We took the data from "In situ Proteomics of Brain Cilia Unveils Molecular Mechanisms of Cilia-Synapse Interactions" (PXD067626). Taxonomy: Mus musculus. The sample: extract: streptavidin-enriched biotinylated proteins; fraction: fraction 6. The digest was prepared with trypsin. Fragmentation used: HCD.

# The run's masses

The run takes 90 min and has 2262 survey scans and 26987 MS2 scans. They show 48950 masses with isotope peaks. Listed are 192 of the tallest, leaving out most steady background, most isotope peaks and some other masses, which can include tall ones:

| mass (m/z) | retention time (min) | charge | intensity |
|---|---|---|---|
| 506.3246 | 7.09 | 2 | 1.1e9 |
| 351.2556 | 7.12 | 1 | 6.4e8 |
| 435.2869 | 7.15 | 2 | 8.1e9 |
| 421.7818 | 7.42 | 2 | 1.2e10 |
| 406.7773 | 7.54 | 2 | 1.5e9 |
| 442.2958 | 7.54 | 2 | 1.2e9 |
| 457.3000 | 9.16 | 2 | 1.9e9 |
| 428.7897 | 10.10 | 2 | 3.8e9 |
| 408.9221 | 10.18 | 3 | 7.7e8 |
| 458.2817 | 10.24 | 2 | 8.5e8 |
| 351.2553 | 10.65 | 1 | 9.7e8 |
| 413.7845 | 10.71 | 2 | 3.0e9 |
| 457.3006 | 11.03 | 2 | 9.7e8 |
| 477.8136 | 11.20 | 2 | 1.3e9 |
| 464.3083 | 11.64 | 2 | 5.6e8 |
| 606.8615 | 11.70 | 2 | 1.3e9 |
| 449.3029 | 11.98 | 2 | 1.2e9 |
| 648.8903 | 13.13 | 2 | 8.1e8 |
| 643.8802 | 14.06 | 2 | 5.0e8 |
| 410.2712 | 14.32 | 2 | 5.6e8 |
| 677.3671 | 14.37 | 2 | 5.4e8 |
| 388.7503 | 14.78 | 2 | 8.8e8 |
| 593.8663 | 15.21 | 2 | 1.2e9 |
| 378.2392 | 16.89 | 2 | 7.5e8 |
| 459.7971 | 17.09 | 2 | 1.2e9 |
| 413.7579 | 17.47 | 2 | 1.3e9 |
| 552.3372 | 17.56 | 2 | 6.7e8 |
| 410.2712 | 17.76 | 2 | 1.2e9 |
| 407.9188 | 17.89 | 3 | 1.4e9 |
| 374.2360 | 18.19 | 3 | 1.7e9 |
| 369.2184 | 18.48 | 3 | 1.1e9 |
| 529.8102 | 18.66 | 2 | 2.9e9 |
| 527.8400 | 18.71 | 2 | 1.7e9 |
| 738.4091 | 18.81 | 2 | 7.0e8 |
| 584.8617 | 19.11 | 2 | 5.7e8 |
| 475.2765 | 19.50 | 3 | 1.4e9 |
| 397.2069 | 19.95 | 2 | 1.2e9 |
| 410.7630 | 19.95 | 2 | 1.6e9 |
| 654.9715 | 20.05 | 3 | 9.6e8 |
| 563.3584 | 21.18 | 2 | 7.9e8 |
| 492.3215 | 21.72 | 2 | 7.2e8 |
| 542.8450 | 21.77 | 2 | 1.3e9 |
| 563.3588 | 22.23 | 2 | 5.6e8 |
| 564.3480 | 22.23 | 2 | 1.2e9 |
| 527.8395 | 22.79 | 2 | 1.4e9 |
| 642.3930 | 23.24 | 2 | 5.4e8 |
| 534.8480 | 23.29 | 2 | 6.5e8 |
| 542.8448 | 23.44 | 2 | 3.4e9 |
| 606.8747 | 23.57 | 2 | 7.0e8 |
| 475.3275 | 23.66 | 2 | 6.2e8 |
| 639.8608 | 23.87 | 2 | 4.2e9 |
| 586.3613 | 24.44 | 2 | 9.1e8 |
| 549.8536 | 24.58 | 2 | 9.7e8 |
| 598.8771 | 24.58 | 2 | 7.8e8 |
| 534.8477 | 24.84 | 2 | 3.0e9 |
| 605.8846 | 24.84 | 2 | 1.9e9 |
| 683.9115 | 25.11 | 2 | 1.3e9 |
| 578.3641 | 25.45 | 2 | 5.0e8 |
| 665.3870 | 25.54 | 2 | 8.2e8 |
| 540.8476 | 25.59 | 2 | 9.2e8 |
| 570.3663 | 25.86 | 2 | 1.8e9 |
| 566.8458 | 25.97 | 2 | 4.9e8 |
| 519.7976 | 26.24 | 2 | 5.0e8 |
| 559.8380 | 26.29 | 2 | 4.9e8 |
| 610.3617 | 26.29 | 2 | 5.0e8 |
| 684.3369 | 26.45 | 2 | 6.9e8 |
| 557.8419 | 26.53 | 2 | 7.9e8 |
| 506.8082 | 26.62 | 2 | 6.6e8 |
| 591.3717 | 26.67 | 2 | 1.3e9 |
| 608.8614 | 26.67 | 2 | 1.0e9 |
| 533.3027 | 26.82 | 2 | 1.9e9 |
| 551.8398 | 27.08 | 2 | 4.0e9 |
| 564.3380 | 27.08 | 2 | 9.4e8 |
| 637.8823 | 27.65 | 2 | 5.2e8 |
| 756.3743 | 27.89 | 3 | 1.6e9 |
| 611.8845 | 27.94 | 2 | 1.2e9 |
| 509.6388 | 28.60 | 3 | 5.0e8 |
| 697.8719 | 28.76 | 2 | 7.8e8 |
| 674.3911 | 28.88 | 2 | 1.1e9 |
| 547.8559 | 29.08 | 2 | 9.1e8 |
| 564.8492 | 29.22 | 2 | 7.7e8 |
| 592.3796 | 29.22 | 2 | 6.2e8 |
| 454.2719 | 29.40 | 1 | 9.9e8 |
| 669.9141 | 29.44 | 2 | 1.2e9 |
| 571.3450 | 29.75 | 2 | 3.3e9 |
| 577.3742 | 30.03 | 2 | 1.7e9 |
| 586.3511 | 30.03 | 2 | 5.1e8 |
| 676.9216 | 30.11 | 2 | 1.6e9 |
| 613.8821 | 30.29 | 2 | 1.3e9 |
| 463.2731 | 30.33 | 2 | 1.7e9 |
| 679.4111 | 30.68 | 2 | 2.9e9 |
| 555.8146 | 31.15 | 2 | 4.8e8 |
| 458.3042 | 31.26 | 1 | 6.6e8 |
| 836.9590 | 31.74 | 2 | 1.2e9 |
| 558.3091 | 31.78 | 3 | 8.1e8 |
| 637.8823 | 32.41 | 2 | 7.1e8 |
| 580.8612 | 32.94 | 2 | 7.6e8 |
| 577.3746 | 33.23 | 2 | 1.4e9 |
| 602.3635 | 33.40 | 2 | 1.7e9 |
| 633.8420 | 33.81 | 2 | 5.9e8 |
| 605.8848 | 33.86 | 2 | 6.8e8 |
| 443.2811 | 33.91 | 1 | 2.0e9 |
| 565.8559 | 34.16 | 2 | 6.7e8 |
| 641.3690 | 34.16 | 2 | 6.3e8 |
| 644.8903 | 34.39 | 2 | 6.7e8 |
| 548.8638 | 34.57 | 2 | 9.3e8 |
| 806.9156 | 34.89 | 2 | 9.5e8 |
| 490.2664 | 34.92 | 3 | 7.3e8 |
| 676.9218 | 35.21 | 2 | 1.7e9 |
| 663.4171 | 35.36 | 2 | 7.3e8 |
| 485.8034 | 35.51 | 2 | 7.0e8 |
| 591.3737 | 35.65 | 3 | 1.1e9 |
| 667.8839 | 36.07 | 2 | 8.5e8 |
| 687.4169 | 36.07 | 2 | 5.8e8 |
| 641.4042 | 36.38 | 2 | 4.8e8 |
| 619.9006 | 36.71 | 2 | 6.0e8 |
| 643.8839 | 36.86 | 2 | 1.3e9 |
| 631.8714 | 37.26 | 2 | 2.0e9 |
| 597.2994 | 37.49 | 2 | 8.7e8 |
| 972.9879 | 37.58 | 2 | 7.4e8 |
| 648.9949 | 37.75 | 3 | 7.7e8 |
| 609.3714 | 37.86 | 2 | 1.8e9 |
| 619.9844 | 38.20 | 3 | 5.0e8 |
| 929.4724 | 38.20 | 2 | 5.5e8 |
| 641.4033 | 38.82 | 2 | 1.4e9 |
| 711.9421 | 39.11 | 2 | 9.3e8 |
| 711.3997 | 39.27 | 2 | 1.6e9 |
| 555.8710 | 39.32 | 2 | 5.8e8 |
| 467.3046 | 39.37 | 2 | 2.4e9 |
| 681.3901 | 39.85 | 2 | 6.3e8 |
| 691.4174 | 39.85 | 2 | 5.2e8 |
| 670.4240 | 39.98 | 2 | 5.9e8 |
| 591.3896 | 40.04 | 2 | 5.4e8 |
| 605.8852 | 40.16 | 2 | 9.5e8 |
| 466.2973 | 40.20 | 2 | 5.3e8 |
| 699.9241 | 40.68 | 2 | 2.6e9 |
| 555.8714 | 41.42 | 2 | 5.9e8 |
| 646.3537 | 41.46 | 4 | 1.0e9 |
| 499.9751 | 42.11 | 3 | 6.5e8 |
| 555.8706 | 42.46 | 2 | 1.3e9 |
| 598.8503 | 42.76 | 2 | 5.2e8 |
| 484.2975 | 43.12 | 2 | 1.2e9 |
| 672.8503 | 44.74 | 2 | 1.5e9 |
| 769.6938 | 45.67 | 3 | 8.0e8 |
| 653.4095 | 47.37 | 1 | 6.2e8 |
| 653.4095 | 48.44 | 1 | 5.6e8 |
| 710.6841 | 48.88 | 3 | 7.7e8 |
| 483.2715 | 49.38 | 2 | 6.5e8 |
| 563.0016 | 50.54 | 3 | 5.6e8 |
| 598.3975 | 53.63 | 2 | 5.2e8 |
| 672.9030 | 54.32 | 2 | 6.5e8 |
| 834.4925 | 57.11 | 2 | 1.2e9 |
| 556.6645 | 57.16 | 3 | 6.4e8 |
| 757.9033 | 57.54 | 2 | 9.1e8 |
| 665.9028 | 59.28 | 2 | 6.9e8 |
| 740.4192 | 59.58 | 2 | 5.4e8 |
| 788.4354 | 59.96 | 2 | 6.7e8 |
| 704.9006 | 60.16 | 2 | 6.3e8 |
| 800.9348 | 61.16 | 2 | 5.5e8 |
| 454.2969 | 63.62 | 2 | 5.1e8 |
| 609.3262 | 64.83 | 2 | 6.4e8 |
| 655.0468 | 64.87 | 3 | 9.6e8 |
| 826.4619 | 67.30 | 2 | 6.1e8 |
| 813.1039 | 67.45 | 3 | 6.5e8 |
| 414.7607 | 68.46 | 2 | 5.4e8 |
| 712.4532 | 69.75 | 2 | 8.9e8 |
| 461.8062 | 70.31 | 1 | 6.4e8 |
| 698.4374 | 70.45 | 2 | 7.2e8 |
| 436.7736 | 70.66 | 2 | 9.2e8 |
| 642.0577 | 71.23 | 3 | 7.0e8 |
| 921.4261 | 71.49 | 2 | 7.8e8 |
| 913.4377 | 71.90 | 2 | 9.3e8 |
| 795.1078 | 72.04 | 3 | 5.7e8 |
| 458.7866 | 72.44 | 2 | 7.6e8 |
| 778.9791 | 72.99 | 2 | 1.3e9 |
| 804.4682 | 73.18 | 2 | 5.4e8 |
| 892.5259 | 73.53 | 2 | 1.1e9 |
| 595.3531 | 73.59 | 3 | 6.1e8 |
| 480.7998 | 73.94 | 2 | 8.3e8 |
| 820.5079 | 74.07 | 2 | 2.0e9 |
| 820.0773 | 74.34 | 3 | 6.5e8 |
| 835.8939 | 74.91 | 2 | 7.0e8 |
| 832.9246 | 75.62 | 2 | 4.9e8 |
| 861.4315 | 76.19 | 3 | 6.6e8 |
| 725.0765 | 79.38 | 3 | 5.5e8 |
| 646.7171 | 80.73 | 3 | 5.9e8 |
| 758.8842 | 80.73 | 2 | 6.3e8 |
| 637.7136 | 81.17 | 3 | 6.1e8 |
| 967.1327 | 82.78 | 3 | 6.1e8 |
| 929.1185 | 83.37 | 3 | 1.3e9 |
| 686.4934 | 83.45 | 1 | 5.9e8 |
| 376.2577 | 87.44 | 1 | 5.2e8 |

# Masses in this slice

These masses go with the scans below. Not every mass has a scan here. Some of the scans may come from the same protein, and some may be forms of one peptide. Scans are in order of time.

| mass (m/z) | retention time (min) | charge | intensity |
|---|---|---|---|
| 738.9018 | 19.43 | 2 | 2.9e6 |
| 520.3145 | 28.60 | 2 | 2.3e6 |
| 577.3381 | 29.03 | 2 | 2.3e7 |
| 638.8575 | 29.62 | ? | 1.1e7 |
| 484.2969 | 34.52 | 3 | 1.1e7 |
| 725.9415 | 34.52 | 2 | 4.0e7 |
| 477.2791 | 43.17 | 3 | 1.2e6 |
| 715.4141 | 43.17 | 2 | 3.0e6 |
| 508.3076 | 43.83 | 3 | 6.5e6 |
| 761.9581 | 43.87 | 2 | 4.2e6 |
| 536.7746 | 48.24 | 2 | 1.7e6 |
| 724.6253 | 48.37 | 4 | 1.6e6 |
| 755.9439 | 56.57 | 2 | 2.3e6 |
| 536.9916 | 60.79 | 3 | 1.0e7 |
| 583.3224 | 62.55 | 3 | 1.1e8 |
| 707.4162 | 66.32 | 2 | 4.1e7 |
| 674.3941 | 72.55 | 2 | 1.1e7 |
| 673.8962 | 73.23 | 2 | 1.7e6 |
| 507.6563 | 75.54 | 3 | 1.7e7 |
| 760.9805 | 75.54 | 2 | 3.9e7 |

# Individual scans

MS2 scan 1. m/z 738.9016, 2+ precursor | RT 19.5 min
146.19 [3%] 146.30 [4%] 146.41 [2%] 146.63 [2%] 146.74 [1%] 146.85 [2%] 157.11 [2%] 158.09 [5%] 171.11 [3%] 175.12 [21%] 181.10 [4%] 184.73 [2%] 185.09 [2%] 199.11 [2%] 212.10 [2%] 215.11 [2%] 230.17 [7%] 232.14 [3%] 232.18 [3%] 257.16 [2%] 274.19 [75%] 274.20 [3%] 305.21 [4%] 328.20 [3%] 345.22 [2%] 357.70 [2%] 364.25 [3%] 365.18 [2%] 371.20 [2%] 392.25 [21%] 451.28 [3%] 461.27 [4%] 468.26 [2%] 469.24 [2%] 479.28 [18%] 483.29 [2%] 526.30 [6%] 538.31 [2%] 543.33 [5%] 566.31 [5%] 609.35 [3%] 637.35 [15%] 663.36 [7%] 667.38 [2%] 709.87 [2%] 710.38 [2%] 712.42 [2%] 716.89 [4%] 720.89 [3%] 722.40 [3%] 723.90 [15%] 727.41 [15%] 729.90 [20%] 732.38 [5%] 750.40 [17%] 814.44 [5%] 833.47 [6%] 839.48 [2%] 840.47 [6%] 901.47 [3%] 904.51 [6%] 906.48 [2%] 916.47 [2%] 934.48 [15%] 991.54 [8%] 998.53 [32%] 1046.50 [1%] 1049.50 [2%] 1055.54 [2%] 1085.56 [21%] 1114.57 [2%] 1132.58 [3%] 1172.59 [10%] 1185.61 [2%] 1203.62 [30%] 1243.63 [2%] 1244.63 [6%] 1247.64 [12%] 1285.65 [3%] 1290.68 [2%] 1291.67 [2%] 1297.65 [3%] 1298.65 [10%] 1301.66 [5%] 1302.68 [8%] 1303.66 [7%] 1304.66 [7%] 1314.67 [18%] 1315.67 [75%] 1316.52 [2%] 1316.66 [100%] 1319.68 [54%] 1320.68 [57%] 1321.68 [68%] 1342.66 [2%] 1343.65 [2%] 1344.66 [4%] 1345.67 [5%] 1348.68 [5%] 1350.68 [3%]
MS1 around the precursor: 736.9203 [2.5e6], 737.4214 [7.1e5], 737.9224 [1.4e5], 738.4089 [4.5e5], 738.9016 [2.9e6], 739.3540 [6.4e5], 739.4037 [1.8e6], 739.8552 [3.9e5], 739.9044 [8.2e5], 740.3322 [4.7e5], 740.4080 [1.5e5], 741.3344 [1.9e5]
Sequence: [TMTpro]-SSPSSPSPTLGR
Probability correct: 99%
From: Transmembrane protein 245 (Tmem245, B1AZA5)
Peak assignments:
y1 +R: 175.12
y2 +G: 232.14
y3 +L: 345.22
y5 +PT: 543.33
y7 +PS: 727.41
y8 +S: 814.44
y9 +S: 901.47
y10 +P: 998.53
y11 +S: 1085.56
b1 +[TMTpro]-S: 392.25
b2 +S: 479.28
b4 +PS: 663.36
b5 +S: 750.40
b7 +PS: 934.48
b9 +PT: 1132.58
b11 +LG: 1302.68
y1-18: 157.11
y1-17: 158.09
y2-17: 215.11
y3-17: 328.20
y5-17: 526.30
y7-17: 710.38
b2-18: 461.27
b5-18: 732.38
b7-18: 916.47
b9-18: 1114.57
a1: 364.25
a2: 451.28
a5: 722.40
precursor-18^2+: 729.90
whole tag: 305.21

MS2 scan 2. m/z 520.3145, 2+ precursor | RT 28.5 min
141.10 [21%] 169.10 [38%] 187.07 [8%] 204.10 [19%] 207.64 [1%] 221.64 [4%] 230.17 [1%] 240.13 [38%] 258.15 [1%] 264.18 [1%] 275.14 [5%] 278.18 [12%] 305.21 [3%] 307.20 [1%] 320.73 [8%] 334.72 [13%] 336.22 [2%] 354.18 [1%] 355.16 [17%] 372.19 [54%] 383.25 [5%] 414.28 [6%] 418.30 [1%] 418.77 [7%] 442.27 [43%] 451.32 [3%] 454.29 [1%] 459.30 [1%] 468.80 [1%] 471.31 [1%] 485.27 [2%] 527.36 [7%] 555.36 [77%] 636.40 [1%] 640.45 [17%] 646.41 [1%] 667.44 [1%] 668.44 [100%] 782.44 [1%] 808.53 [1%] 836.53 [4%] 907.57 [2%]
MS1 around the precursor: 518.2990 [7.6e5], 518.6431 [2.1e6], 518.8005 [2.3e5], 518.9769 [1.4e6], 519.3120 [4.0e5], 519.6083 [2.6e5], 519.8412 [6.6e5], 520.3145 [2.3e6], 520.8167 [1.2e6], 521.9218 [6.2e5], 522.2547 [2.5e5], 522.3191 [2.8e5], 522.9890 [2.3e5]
Sequence: [TMTpro]-HLIPAAN
Probability correct: 99%
From: 14-3-3 protein epsilon (Ywhae, P62259)
Peak assignments:
y2 +AN: 204.10
y3 +A: 275.14
y4 +P: 372.19
y5 +I: 485.27
b1 +[TMTpro]-H: 442.27
b2 +L: 555.36
b3 +I: 668.44
b4^2+ +P: 383.25
b5 +A: 836.53
b5^2+: 418.77
b6 +A: 907.57
b6^2+: 454.29
y2-17: 187.07
y4-18: 354.18
y4-17: 355.16
a1: 414.28
a2: 527.36
a3: 640.45
a5: 808.53
int(PA-28): 141.10
int(PA): 169.10
int(PAA): 240.13
whole tag: 305.21

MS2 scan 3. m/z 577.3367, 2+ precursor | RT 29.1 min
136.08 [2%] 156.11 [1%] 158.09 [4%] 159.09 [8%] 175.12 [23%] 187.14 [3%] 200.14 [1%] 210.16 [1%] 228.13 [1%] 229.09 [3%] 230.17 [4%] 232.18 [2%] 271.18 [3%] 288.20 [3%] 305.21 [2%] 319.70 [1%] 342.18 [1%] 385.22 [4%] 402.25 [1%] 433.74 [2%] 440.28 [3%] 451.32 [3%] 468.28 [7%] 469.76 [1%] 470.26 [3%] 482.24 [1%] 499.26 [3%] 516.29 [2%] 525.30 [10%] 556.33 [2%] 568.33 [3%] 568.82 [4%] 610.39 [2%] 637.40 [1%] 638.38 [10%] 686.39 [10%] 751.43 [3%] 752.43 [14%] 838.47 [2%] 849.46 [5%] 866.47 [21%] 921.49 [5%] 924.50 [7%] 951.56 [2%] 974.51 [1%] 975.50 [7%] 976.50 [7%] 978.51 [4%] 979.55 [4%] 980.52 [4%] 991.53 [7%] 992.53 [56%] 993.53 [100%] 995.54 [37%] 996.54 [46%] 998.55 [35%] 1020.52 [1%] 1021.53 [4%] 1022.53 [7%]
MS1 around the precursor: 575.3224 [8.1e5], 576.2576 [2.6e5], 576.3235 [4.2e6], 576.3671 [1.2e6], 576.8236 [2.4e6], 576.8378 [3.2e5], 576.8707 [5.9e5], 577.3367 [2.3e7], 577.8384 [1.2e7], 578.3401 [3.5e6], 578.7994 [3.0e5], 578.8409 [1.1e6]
Sequence: [TMTpro]-YGINNIR
Probability correct: 99%
From: Phenylalanine--tRNA ligase alpha subunit (Farsa, Q8C0C7)
Peak assignments:
y1 +R: 175.12
y2 +I: 288.20
y3 +N: 402.25
y4 +N: 516.29
y6 +GI: 686.39
b1 +[TMTpro]-Y: 468.28
b2 +G: 525.30
b3 +I: 638.38
b4 +N: 752.43
b5 +N: 866.47
b6 +I: 979.55
y1-17: 158.09
y2-17: 271.18
y3-17: 385.22
y4-17: 499.26
a1: 440.28
a3: 610.39
a5: 838.47
a6: 951.56
precursor-18^2+: 568.33
precursor-17^2+: 568.82
int(INN): 342.18
Imm-Y: 136.08
whole tag: 305.21

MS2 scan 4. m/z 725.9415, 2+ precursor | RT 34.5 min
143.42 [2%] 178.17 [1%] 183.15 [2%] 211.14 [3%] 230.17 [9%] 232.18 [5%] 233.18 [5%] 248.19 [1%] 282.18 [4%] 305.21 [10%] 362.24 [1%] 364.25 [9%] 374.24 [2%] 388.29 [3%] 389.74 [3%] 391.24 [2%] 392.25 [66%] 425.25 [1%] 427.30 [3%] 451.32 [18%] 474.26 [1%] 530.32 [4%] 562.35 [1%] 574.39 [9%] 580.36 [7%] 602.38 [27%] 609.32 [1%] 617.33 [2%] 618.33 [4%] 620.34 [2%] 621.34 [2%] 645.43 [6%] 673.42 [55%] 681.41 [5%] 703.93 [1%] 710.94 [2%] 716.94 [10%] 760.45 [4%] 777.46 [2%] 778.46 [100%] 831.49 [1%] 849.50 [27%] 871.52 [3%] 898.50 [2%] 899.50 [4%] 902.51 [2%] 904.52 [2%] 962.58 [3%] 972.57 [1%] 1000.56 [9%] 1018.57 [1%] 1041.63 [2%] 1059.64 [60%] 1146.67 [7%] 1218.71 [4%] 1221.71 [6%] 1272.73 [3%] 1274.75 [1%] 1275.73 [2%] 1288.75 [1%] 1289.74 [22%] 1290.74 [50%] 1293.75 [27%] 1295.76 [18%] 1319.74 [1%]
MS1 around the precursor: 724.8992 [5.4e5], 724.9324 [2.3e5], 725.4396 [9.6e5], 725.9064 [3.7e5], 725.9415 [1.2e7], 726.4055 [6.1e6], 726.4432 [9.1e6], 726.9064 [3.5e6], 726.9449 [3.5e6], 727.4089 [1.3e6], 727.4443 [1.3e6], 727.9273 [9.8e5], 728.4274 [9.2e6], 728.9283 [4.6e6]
Sequence: [TMTpro]-SPLAPTEK[TMTpro]
Probability correct: 99%
From: MKIAA0205 protein (Lpgat1, Q6A0A4)
Peak assignments:
y1 +K[TMTpro]: 451.32
y2 +E: 580.36
y3 +T: 681.41
y4 +P: 778.46
y4^2+: 389.74
y5 +A: 849.50
y5^2+: 425.25
y6 +L: 962.58
y7 +P: 1059.64
y7^2+: 530.32
b1 +[TMTpro]-S: 392.25
b3 +PL: 602.38
b4 +A: 673.42
b6 +PT: 871.52
b7 +E: 1000.56
y2-18: 562.35
y4-18: 760.45
y5-18: 831.49
y7-18: 1041.63
a1: 364.25
a3: 574.39
a4: 645.43
a7: 972.57
precursor-18^2+: 716.94
int(PL-28): 183.15
int(PL): 211.14
int(PLA): 282.18
int(PLAPTE): 609.32
whole tag: 305.21

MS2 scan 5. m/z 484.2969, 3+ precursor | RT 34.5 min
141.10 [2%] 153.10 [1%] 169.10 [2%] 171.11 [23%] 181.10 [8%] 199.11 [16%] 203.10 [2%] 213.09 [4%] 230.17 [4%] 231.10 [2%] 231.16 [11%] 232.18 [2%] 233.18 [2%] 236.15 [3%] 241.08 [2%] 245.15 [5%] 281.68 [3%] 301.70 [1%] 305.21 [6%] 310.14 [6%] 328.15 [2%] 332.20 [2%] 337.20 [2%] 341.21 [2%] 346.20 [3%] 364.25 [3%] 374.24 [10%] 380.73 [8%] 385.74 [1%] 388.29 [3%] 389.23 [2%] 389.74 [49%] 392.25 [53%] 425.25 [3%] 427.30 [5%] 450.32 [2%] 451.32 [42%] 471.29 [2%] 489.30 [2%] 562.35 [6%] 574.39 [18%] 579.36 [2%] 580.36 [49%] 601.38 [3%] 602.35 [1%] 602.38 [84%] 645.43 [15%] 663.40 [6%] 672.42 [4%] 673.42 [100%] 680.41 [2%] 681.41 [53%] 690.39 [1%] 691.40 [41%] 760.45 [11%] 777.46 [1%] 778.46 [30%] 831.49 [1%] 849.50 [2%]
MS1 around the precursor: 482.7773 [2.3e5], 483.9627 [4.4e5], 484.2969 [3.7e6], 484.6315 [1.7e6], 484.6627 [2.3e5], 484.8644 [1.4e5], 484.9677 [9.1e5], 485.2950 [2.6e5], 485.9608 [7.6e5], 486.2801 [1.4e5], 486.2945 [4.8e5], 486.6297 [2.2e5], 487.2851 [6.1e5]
Same neutral mass as scan 4, in a different charge state and at about the same time. Recurring here: that scan's b4, y1, y2, y3, y4, y4^2+, y5 and y5^2+.
Sequence: [TMTpro]-SPLAPTEK[TMTpro]
Probability correct: 99%
From: MKIAA0205 protein (Lpgat1, Q6A0A4)
Peak assignments:
y1 +K[TMTpro]: 451.32
y2 +E: 580.36
y3 +T: 681.41
y3^2+: 341.21
y4 +P: 778.46
y4^2+: 389.74
y5 +A: 849.50
y5^2+: 425.25
b1 +[TMTpro]-S: 392.25
b2 +P: 489.30
b3 +L: 602.38
b4 +A: 673.42
y2-18: 562.35
y2-18^2+: 281.68
y3-18: 663.40
y3-18^2+: 332.20
y4-18: 760.45
y4-18^2+: 380.73
y5-18: 831.49
b2-18: 471.29
a1: 364.25
a3: 574.39
a4: 645.43
int(AP-28): 141.10
int(AP): 169.10
int(PT-28): 171.11
int(PT-18): 181.10
int(PT): 199.11
int(TE-28): 203.10
int(TE-18): 213.09
int(TE): 231.10
int(PTE-18): 310.14
int(PTE): 328.15
whole tag: 305.21

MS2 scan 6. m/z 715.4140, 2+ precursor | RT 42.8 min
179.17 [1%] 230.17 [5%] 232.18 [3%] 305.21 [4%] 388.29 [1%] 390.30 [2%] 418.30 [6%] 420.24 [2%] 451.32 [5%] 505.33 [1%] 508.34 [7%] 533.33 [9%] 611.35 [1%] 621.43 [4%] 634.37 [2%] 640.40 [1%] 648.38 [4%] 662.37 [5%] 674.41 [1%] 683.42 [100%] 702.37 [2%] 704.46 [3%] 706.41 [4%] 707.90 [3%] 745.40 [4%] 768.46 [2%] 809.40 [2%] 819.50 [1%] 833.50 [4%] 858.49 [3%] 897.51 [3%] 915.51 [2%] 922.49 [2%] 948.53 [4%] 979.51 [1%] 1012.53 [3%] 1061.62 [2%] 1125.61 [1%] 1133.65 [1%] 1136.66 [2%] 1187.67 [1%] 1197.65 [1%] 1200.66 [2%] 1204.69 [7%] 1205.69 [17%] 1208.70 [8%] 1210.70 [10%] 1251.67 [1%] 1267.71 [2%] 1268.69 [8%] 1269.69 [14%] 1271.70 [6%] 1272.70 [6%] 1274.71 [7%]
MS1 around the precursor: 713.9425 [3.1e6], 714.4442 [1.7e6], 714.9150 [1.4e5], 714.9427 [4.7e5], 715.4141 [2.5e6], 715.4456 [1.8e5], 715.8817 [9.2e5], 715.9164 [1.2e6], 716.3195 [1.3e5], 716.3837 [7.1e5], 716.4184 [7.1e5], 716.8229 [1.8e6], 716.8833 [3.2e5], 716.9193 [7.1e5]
Sequence: [TMTpro]-LDEM[Oxidation]LGK[TMTpro]
Probability correct: 99%
From: Small integral membrane protein 12 (Smim12, Q78RX3)
Peak assignments:
y1 +K[TMTpro]: 451.32
y2 +G: 508.34
y3 +L: 621.43
y4 +M[Oxidation]: 768.46
y5 +E: 897.51
y6 +D: 1012.53
b1 +[TMTpro]-L: 418.30
b2 +D: 533.33
b3 +E: 662.37
b4 +M[Oxidation]: 809.40
b5 +L: 922.49
b6 +G: 979.51
y4-64: 704.46
y5-64: 833.50
y6-64: 948.53
b4-64: 745.40
b5-64: 858.49
b6-64: 915.51
a1: 390.30
a2: 505.33
a3: 634.37
precursor-64^2+: 683.42
precursor-18^2+: 706.41
whole tag: 305.21

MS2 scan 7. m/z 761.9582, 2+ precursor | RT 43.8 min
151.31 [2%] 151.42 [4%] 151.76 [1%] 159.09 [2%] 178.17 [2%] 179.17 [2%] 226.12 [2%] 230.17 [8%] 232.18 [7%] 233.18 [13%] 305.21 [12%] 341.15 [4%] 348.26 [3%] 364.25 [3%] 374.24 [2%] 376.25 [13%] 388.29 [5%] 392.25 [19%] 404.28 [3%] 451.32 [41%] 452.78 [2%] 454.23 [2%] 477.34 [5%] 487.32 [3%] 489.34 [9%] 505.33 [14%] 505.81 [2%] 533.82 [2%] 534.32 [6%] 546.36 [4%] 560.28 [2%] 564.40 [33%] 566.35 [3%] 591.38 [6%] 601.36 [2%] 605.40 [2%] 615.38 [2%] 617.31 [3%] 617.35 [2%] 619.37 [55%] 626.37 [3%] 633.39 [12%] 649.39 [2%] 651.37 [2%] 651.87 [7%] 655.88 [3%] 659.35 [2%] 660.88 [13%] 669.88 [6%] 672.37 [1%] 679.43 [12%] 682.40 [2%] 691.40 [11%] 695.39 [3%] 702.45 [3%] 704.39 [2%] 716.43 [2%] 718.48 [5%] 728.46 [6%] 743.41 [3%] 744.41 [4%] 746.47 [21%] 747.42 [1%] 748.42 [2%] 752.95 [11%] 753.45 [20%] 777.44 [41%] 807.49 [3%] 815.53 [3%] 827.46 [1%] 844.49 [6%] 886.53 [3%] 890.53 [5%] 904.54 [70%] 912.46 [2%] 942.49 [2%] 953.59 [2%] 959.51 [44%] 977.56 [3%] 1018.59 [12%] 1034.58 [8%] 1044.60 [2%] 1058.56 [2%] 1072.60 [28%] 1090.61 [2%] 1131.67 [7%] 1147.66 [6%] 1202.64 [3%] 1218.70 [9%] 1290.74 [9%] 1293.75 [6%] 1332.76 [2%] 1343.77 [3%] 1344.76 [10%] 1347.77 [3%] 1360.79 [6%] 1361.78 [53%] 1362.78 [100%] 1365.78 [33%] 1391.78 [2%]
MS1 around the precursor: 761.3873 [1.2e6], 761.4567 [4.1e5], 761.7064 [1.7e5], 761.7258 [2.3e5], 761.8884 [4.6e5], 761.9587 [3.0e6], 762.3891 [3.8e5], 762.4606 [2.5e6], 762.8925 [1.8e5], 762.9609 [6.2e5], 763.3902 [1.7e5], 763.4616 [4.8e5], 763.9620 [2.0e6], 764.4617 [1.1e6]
Sequence: [TMTpro]-SLNPQDIK[TMTpro]
Probability correct: 99%
From: EH domain-binding protein 1 (Ehbp1, Q69ZW3)
Peak assignments:
y1 +K[TMTpro]: 451.32
y2 +I: 564.40
y3 +D: 679.43
y4 +Q: 807.49
y5 +P: 904.54
y5^2+: 452.78
y6 +N: 1018.59
y7 +L: 1131.67
b1 +[TMTpro]-S: 392.25
b2 +L: 505.33
b3 +N: 619.37
b4 +P: 716.43
b5 +Q: 844.49
b6 +D: 959.51
b7 +I: 1072.60
y5-18: 886.53
b2-18: 487.32
b3-18: 601.36
b5-17: 827.46
b6-17: 942.49
a1: 364.25
a2: 477.34
a3: 591.38
a7: 1044.60
precursor-18^2+: 752.95
precursor-17^2+: 753.45
int(PQ): 226.12
int(PQD): 341.15
int(PQDI): 454.23
whole tag: 305.21

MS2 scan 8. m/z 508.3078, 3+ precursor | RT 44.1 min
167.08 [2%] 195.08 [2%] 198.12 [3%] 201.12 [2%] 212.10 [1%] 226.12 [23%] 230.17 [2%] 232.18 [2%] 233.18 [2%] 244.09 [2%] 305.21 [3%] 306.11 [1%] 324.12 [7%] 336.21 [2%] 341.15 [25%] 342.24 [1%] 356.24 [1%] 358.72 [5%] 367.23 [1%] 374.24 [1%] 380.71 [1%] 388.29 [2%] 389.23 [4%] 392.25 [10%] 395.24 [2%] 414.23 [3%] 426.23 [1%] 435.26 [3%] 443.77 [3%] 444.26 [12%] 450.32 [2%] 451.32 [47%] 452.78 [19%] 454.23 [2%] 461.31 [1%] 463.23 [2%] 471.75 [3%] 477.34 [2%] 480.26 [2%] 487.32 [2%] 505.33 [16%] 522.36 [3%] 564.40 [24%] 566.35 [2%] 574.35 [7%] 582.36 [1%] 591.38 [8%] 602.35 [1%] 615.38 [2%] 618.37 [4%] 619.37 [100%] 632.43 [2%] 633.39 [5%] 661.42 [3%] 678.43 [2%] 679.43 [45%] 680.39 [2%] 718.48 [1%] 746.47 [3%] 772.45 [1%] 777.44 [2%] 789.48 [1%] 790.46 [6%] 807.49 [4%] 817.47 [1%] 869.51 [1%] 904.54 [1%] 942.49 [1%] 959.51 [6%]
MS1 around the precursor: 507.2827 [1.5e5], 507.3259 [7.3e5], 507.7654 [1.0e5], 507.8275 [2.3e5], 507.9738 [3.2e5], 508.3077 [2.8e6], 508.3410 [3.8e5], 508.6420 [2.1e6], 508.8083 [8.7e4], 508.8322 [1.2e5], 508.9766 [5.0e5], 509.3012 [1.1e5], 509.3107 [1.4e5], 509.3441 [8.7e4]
The same neutral mass as scan 7, in a different charge state and at about the same time. Shared peaks include that scan's b3, b6, y1, y2, y3, y4, y5 and y5^2+.
Sequence: [TMTpro]-SLNPQDIK[TMTpro]
Probability correct: 99%
From: EH domain-binding protein 1 (Ehbp1, Q69ZW3)
Peak assignments:
y1 +K[TMTpro]: 451.32
y2 +I: 564.40
y3 +D: 679.43
y4 +Q: 807.49
y5 +P: 904.54
y5^2+: 452.78
b1 +[TMTpro]-S: 392.25
b2 +L: 505.33
b3 +N: 619.37
b6 +PQD: 959.51
y3-18: 661.42
y4-18: 789.48
y4-17: 790.46
y4-18^2+: 395.24
y5-18^2+: 443.77
y5-17^2+: 444.26
b2-18: 487.32
b3-17: 602.35
b6-17: 942.49
a2: 477.34
a3: 591.38
int(PQ-28): 198.12
int(NP): 212.10
int(PQ): 226.12
int(QD): 244.09
int(PQD): 341.15
int(PQDI): 454.23
whole tag: 305.21

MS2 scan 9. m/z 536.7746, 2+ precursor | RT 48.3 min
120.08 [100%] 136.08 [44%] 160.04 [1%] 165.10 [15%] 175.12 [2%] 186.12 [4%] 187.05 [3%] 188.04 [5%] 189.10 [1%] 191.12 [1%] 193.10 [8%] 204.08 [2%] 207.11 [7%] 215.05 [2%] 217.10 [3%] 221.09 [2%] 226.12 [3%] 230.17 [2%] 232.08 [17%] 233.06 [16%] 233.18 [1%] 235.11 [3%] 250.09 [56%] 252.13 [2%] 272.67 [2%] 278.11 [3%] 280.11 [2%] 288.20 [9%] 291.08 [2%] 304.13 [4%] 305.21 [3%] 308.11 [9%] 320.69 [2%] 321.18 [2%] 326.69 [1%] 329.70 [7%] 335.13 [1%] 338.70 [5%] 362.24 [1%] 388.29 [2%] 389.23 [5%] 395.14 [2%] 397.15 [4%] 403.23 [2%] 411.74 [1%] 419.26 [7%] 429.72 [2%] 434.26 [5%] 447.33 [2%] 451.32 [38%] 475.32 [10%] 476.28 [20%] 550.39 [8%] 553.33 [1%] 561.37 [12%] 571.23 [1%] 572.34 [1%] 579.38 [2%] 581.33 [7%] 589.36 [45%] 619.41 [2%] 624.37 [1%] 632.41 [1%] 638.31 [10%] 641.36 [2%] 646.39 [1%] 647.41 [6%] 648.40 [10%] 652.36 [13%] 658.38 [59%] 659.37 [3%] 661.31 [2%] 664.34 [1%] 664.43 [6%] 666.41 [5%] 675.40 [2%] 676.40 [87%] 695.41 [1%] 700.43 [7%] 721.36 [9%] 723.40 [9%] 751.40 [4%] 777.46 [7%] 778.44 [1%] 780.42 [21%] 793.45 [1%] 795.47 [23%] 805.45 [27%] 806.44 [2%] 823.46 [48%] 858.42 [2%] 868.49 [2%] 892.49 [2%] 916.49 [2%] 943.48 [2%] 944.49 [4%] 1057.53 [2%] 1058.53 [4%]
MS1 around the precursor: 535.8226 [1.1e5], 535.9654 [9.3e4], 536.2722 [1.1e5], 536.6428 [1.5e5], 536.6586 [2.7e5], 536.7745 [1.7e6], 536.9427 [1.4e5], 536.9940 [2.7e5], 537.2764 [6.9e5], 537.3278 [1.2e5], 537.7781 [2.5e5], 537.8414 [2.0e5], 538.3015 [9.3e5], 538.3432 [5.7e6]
Sequence: [TMTpro]-NGLSFC[Carbamidomethyl]A
Probability correct: 95%
From: EH domain-binding protein 1 (Ehbp1, Q69ZW3)
Peak assignments:
y2 +C[Carbamidomethyl]A: 250.09
y3 +F: 397.15
b1 +[TMTpro]-N: 419.26
b2 +G: 476.28
b3 +L: 589.36
b4 +S: 676.40
b5 +F: 823.46
y2-18: 232.08
b3-17: 572.34
b4-18: 658.38
b4-17: 659.37
b5-18: 805.45
b5-17: 806.44
a3: 561.37
a4: 648.40
a5: 795.47
int(SF-28): 207.11
int(SF-18): 217.10
int(SF): 235.11
int(FC[Carbamidomethyl]-28): 280.11
int(FC[Carbamidomethyl]): 308.11
int(SFC[Carbamidomethyl]): 395.14
Imm-F: 120.08
whole tag: 305.21

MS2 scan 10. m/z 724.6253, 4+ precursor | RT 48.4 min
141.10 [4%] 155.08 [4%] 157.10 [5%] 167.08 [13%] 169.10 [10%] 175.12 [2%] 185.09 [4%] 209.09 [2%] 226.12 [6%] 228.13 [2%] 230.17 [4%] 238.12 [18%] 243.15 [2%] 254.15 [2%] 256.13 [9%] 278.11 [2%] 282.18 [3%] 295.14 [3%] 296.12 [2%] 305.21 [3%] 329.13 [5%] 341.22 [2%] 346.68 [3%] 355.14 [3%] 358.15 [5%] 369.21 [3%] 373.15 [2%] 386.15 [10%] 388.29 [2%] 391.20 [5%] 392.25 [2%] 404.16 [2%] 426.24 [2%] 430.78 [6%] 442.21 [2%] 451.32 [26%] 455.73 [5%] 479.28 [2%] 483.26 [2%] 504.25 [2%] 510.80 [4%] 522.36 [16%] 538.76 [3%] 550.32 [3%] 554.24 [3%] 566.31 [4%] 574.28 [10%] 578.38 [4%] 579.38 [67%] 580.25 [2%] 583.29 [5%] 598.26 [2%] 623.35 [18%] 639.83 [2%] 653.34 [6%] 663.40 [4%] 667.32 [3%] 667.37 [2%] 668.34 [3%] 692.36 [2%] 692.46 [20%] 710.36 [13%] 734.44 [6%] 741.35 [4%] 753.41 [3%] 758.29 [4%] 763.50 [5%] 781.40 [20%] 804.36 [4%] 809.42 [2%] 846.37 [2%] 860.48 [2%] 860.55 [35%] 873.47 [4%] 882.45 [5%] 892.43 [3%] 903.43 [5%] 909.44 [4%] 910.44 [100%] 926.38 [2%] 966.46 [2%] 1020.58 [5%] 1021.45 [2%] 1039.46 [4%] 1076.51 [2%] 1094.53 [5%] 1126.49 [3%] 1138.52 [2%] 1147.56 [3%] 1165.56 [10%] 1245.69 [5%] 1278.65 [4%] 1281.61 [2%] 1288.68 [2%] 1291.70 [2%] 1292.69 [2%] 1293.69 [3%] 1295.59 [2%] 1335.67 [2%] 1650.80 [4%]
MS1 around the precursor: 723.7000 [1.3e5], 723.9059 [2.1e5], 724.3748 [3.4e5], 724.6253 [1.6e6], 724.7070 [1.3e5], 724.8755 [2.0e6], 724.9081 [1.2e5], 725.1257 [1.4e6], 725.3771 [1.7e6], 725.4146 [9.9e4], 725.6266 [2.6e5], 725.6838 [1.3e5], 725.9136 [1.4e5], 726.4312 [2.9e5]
Sequence: [TMTpro]-SSSSGAEPSALGGGGGSPGAC[Carbamidomethyl]PALGAK[TMTpro]
Probability correct: 99%
From: Reticulon-3 (Rtn3, Q9ES97)
Peak assignments:
y1 +K[TMTpro]: 451.32
y2 +A: 522.36
y3 +G: 579.38
y4 +L: 692.46
y5 +A: 763.50
y6 +P: 860.55
y6^2+: 430.78
y7 +C[Carbamidomethyl]: 1020.58
y7^2+: 510.80
y10 +PGA: 1245.69
y10^2+: 623.35
y16^2+: 809.42
b1 +[TMTpro]-S: 392.25
b2 +S: 479.28
b3 +S: 566.31
b4 +S: 653.34
b5 +G: 710.36
b6 +A: 781.40
b7 +E: 910.44
b9 +PS: 1094.53
b10 +A: 1165.56
b11 +L: 1278.65
b12 +G: 1335.67
b17: 1650.80
b5-18: 692.36
b7-18: 892.43
b9-18: 1076.51
b10-18: 1147.56
a6: 753.41
a7: 882.45
int(PA-28): 141.10
int(PG): 155.08
int(PS-28): 157.10
int(PS-18): 167.08
int(PA): 169.10
int(PS): 185.09
int(PGA): 226.12
int(LGG): 228.13
int(PSA-18): 238.12
int(PSA): 256.13
int(PAL): 282.18
int(AC[Carbamidomethyl]P): 329.13
int(PSAL): 369.21
int(PGAC[Carbamidomethyl]): 386.15
int(PSALG): 426.24
int(C[Carbamidomethyl]PAL): 442.21
int(PSALGG): 483.26
int(PGAC[Carbamidomethyl]PA): 554.24
whole tag: 305.21

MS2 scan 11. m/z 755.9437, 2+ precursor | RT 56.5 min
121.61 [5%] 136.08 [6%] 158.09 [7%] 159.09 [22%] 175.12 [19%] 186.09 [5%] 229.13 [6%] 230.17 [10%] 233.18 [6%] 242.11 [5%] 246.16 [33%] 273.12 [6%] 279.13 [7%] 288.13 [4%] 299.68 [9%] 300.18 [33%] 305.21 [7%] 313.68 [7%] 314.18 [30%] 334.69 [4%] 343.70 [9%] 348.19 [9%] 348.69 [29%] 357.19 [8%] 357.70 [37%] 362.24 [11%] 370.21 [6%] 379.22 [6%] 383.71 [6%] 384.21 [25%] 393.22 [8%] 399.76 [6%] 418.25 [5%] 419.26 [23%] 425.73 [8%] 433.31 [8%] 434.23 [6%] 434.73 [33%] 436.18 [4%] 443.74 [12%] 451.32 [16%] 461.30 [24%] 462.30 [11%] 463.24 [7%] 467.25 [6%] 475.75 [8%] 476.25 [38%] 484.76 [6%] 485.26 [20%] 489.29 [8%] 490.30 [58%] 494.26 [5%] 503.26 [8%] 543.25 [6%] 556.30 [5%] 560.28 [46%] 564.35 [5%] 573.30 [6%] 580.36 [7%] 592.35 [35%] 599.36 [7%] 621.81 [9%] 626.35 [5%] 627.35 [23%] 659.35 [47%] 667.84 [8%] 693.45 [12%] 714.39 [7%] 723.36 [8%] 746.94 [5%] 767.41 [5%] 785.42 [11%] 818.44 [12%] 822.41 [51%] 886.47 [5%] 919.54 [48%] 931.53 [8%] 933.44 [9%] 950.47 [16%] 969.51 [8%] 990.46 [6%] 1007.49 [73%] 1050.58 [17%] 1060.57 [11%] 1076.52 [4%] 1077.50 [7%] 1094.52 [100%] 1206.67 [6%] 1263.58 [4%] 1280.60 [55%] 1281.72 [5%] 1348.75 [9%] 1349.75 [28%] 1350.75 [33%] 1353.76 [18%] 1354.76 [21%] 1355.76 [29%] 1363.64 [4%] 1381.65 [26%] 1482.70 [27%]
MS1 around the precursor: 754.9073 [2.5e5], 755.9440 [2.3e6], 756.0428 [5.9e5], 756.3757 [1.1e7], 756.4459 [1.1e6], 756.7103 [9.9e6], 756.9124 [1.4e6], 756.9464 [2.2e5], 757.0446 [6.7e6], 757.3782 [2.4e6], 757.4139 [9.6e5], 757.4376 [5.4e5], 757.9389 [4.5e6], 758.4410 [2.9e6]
Sequence: [TMTpro]-GVMPELEK[TMTpro]
Probability correct: 90%
From: Solute carrier family 22 member 23 (Slc22a23, Q3UHH2)
Peak assignments:
y1 +K[TMTpro]: 451.32
y2 +E: 580.36
y3 +L: 693.45
y5 +PE: 919.54
y6 +M: 1050.58
b1 +[TMTpro]-G: 362.24
b2 +V: 461.30
b3 +M: 592.35
b5 +PE: 818.44
b6 +L: 931.53
b7 +E: 1060.57
a2: 433.31
a3: 564.35
precursor-18^2+: 746.94
whole tag: 305.21

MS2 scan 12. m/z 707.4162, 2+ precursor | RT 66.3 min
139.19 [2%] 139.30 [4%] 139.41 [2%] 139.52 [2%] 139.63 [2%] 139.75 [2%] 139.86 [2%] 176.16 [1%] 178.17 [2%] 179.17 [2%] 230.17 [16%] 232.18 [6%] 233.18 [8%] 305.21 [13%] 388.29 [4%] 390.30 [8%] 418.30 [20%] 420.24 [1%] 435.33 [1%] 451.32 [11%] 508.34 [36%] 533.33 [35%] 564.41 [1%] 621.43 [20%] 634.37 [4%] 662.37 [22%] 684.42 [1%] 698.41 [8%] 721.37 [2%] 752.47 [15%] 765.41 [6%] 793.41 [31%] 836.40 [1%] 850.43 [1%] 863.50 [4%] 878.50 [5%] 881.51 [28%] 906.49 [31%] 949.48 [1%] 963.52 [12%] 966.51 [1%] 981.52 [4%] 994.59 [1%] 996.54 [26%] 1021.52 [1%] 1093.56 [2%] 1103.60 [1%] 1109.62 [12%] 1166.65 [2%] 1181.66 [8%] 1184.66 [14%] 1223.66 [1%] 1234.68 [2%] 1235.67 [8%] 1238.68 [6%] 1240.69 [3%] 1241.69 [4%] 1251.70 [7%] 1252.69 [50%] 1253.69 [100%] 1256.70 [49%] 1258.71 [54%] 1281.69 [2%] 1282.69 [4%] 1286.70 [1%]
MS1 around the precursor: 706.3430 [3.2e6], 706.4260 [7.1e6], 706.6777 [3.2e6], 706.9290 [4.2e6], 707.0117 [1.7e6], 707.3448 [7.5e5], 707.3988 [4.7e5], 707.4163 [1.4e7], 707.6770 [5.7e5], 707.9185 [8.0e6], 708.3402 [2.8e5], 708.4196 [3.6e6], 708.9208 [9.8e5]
Relative to scan 6, the neutral mass is about 16.00 Da lighter. Recurring here: that scan's b1, b2, b3, y1, y2 and y3. Shifted by that mass: scan 6's b4 to 793.41, b5 to 906.49, b6 to 963.52, y4 to 752.47, y5 to 881.51.
Sequence: [TMTpro]-LDEMLGK[TMTpro]
Probability correct: 99%
From: Small integral membrane protein 12 (Smim12, Q78RX3)
Peak assignments:
y1 +K[TMTpro]: 451.32
y2 +G: 508.34
y3 +L: 621.43
y4 +M: 752.47
y5 +E: 881.51
y6 +D: 996.54
b1 +[TMTpro]-L: 418.30
b2 +D: 533.33
b3 +E: 662.37
b4 +M: 793.41
b5 +L: 906.49
b6 +G: 963.52
y5-18: 863.50
a1: 390.30
a3: 634.37
a4: 765.41
a5: 878.50
precursor-18^2+: 698.41
whole tag: 305.21

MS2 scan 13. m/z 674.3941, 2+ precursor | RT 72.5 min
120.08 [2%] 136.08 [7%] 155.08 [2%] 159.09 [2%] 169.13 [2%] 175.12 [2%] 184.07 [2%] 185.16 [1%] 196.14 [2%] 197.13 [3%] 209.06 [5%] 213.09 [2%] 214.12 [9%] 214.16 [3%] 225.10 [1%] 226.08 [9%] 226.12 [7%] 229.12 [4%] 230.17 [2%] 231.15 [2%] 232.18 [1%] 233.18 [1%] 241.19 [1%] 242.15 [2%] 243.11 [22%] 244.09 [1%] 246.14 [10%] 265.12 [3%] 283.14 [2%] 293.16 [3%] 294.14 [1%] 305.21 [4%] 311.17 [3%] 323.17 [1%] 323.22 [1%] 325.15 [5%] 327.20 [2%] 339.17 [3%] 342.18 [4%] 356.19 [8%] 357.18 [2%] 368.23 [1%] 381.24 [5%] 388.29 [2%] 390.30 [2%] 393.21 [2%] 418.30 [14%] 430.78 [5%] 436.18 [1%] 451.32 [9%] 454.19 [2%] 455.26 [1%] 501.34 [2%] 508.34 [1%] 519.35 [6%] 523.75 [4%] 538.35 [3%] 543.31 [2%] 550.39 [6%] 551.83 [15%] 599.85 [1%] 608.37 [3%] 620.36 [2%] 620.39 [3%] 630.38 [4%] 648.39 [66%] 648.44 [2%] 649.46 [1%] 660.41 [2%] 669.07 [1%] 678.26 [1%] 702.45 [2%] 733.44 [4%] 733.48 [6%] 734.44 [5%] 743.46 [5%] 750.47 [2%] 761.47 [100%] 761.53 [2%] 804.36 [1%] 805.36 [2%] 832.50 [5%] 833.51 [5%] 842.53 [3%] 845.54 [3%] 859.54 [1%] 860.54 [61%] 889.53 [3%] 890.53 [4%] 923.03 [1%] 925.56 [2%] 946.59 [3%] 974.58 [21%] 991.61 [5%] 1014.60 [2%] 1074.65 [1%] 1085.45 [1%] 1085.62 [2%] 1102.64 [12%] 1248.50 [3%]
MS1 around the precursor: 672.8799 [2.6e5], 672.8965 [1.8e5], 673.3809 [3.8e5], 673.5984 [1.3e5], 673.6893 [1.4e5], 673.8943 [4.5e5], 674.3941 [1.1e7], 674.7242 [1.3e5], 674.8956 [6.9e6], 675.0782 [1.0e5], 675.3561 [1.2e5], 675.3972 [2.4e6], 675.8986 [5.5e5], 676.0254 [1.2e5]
Sequence: [TMTpro]-ITEIVNQLN
Probability correct: 99%
From: EH domain-binding protein 1 (Ehbp1, Q69ZW3)
Peak assignments:
y2 +LN: 246.14
b1 +[TMTpro]-I: 418.30
b2 +T: 519.35
b3 +E: 648.39
b4 +I: 761.47
b5 +V: 860.54
b6 +N: 974.58
b7 +Q: 1102.64
y2-17: 229.12
y3-18: 356.19
y3-17: 357.18
b2-18: 501.34
b3-18: 630.38
b4-18: 743.46
b5-18: 842.53
b7-17: 1085.62
a1: 390.30
a3: 620.39
a4: 733.48
a6: 946.59
a7: 1074.65
int(VN): 214.12
int(QL-28): 214.16
int(QL): 242.15
int(NQ): 243.11
int(IVN): 327.20
int(VNQ): 342.18
int(IVNQ): 455.26
whole tag: 305.21

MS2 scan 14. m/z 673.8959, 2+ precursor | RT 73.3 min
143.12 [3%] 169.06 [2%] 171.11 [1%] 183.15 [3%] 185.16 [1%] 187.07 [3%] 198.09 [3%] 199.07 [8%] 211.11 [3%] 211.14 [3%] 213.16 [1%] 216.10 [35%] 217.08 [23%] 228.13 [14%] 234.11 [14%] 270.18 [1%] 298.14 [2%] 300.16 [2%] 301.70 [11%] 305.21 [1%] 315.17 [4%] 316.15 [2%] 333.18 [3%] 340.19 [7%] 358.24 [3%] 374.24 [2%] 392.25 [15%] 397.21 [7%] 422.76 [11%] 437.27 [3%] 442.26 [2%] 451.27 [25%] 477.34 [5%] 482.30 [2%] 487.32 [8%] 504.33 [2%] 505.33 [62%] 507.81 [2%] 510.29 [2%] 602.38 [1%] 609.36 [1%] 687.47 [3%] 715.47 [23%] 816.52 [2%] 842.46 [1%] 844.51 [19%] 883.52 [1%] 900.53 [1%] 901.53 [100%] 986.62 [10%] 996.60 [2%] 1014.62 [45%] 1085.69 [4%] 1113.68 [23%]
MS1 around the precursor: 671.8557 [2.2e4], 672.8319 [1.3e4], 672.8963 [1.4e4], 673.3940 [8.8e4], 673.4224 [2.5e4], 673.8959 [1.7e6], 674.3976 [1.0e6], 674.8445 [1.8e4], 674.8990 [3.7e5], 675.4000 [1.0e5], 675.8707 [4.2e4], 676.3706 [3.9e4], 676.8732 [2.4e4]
Sequence: [TMTpro]-SIPLEGLVQS
Probability correct: 99%
From: Phenylalanine--tRNA ligase alpha subunit (Farsa, Q8C0C7)
Peak assignments:
y2 +QS: 234.11
y3 +V: 333.18
y8: 842.46
b1 +[TMTpro]-S: 392.25
b2 +I: 505.33
b3 +P: 602.38
b4 +L: 715.47
b5 +E: 844.51
b6 +G: 901.53
b7 +L: 1014.62
b8 +V: 1113.68
y2-18: 216.10
y2-17: 217.08
y3-18: 315.17
y3-17: 316.15
b2-18: 487.32
b6-18: 883.52
b7-18: 996.60
a2: 477.34
a4: 687.47
a5: 816.52
a7: 986.62
a8: 1085.69
int(GL-28): 143.12
int(EG-18): 169.06
int(GL): 171.11
int(IP-28): 183.15
int(LV-28): 185.16
int(EG): 187.07
int(IP): 211.14
int(LV): 213.16
int(VQ): 228.13
int(GLV): 270.18
int(LEG): 300.16
int(PLE): 340.19
int(PLEG): 397.21
int(PLEGL): 510.29
int(PLEGLV): 609.36
whole tag: 305.21

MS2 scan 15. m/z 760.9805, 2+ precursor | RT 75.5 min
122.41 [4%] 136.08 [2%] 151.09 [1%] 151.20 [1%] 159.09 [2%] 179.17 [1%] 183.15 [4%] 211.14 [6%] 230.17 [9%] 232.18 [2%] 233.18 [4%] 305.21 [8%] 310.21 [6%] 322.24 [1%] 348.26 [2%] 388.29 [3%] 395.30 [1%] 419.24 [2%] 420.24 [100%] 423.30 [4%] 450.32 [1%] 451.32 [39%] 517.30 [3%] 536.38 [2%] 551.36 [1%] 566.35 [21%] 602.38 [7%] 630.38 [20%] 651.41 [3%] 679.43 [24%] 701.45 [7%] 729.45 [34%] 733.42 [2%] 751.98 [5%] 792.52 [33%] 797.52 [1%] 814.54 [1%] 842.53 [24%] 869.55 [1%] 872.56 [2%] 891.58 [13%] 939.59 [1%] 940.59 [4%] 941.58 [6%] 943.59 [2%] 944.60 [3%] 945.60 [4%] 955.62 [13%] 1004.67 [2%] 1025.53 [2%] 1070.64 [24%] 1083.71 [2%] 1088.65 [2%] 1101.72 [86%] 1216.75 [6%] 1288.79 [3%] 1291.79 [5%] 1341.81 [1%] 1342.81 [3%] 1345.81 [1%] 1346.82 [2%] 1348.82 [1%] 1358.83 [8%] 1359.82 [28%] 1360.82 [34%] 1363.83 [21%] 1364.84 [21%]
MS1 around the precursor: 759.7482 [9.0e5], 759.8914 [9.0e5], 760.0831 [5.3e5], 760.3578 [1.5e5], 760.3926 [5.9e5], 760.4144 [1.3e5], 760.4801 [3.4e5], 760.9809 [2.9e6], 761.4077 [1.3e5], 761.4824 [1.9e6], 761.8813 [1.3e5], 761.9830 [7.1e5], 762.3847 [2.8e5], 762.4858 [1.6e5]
Sequence: [TMTpro]-DPLVLLDK[TMTpro]
Probability correct: 99%
From: Reticulon-3 (Rtn3, Q9ES97)
Peak assignments:
y1 +K[TMTpro]: 451.32
y2 +D: 566.35
y3 +L: 679.43
y4 +L: 792.52
y5 +V: 891.58
y6 +L: 1004.67
y7 +P: 1101.72
y7^2+: 551.36
b1 +[TMTpro]-D: 420.24
b2 +P: 517.30
b3 +L: 630.38
b4 +V: 729.45
b5 +L: 842.53
b6 +L: 955.62
b7 +D: 1070.64
y7-18: 1083.71
a3: 602.38
a4: 701.45
a5: 814.54
precursor-18^2+: 751.98
int(PL-28): 183.15
int(PL): 211.14
int(PLV): 310.21
int(PLVL): 423.30
int(PLVLL): 536.38
int(PLVLLD): 651.41
whole tag: 305.21

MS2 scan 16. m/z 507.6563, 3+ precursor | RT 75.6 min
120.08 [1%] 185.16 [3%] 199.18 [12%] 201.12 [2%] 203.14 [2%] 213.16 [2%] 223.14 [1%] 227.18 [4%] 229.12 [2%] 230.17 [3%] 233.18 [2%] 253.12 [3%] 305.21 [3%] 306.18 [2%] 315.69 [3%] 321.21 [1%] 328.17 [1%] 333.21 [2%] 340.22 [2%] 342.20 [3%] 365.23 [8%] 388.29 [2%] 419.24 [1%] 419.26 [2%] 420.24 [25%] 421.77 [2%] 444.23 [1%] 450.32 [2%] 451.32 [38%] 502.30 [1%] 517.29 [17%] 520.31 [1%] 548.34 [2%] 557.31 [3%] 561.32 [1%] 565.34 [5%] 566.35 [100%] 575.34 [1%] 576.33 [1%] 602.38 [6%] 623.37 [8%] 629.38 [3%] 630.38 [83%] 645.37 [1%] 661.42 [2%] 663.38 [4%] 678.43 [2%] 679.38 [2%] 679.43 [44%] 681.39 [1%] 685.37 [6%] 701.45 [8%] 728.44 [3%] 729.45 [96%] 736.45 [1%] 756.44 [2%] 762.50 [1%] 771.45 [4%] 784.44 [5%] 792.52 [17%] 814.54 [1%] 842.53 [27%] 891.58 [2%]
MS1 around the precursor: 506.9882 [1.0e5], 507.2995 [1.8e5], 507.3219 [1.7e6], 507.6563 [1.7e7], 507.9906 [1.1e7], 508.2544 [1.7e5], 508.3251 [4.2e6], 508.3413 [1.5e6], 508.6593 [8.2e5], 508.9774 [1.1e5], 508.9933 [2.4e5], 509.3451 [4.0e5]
The same neutral mass as scan 15, at another charge and at about the same time. Shared peaks include that scan's b3, b4, b5, y1, y2, y3, y4 and y5.
Sequence: [TMTpro]-DPLVLLDK[TMTpro]
Probability correct: 99%
From: Reticulon-3 (Rtn3, Q9ES97)
Peak assignments:
y1 +K[TMTpro]: 451.32
y2 +D: 566.35
y3 +L: 679.43
y3^2+: 340.22
y4 +L: 792.52
y5 +V: 891.58
b1 +[TMTpro]-D: 420.24
b2 +P: 517.29
b3 +L: 630.38
b4 +V: 729.45
b5 +L: 842.53
y2-18: 548.34
y3-18: 661.42
a3: 602.38
a4: 701.45
a5: 814.54
int(LV-28): 185.16
int(LL-28): 199.18
int(LD-28): 201.12
int(LV): 213.16
int(LL): 227.18
int(LD): 229.12
int(LLD): 342.20
whole tag: 305.21

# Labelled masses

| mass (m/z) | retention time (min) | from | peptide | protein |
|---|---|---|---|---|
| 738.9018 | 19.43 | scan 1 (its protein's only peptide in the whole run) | [TMTpro]-SSPSSPSPTLGR | Tmem245 (rests on one peptide) |
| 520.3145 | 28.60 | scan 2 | [TMTpro]-HLIPAAN | Ywhae |
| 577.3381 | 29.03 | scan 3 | [TMTpro]-YGINNIR | Farsa |
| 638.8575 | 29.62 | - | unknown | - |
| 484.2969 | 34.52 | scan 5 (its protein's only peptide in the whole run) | [TMTpro]-SPLAPTEK[TMTpro] | Lpgat1 (rests on one peptide) |
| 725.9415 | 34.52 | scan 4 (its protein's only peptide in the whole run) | [TMTpro]-SPLAPTEK[TMTpro] | Lpgat1 (rests on one peptide) |
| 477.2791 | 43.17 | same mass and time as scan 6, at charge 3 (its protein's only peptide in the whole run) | [TMTpro]-LDEM[Oxidation]LGK[TMTpro] | Smim12 (rests on one peptide) |
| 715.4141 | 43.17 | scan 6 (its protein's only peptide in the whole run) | [TMTpro]-LDEM[Oxidation]LGK[TMTpro] | Smim12 (rests on one peptide) |
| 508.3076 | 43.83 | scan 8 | [TMTpro]-SLNPQDIK[TMTpro] | Ehbp1 |
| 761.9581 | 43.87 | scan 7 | [TMTpro]-SLNPQDIK[TMTpro] | Ehbp1 |
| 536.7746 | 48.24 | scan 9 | [TMTpro]-NGLSFC[Carbamidomethyl]A | Ehbp1 |
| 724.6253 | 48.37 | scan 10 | [TMTpro]-SSSSGAEPSALGGGGGSPGAC[Carbamidomethyl]PALGAK[TMTpro] | Rtn3 |
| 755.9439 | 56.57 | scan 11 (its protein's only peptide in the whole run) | [TMTpro]-GVMPELEK[TMTpro] | Slc22a23 (rests on one peptide) |
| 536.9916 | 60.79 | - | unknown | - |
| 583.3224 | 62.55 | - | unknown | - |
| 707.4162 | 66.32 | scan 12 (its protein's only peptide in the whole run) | [TMTpro]-LDEMLGK[TMTpro] | Smim12 (rests on one peptide) |
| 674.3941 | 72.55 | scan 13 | [TMTpro]-ITEIVNQLN | Ehbp1 |
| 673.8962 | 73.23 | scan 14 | [TMTpro]-SIPLEGLVQS | Farsa |
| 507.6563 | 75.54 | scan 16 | [TMTpro]-DPLVLLDK[TMTpro] | Rtn3 |
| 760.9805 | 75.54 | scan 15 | [TMTpro]-DPLVLLDK[TMTpro] | Rtn3 |

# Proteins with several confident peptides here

- Scans 3 and 14: 2 peptides of Phenylalanine--tRNA ligase alpha subunit (Farsa, Q8C0C7). These scans cover residues 83-92 and 469-475 of its 508 residues.
- Scans 7, 8, 9 and 13: 3 peptides of EH domain-binding protein 1 (Ehbp1, Q69ZW3). These scans cover residues 210-218, 484-490 and 504-511 of its 1231 residues.
- Scans 10, 15 and 16: 2 peptides of Reticulon-3 (Rtn3, Q9ES97). These scans cover residues 15-41 and 120-127 of its 964 residues.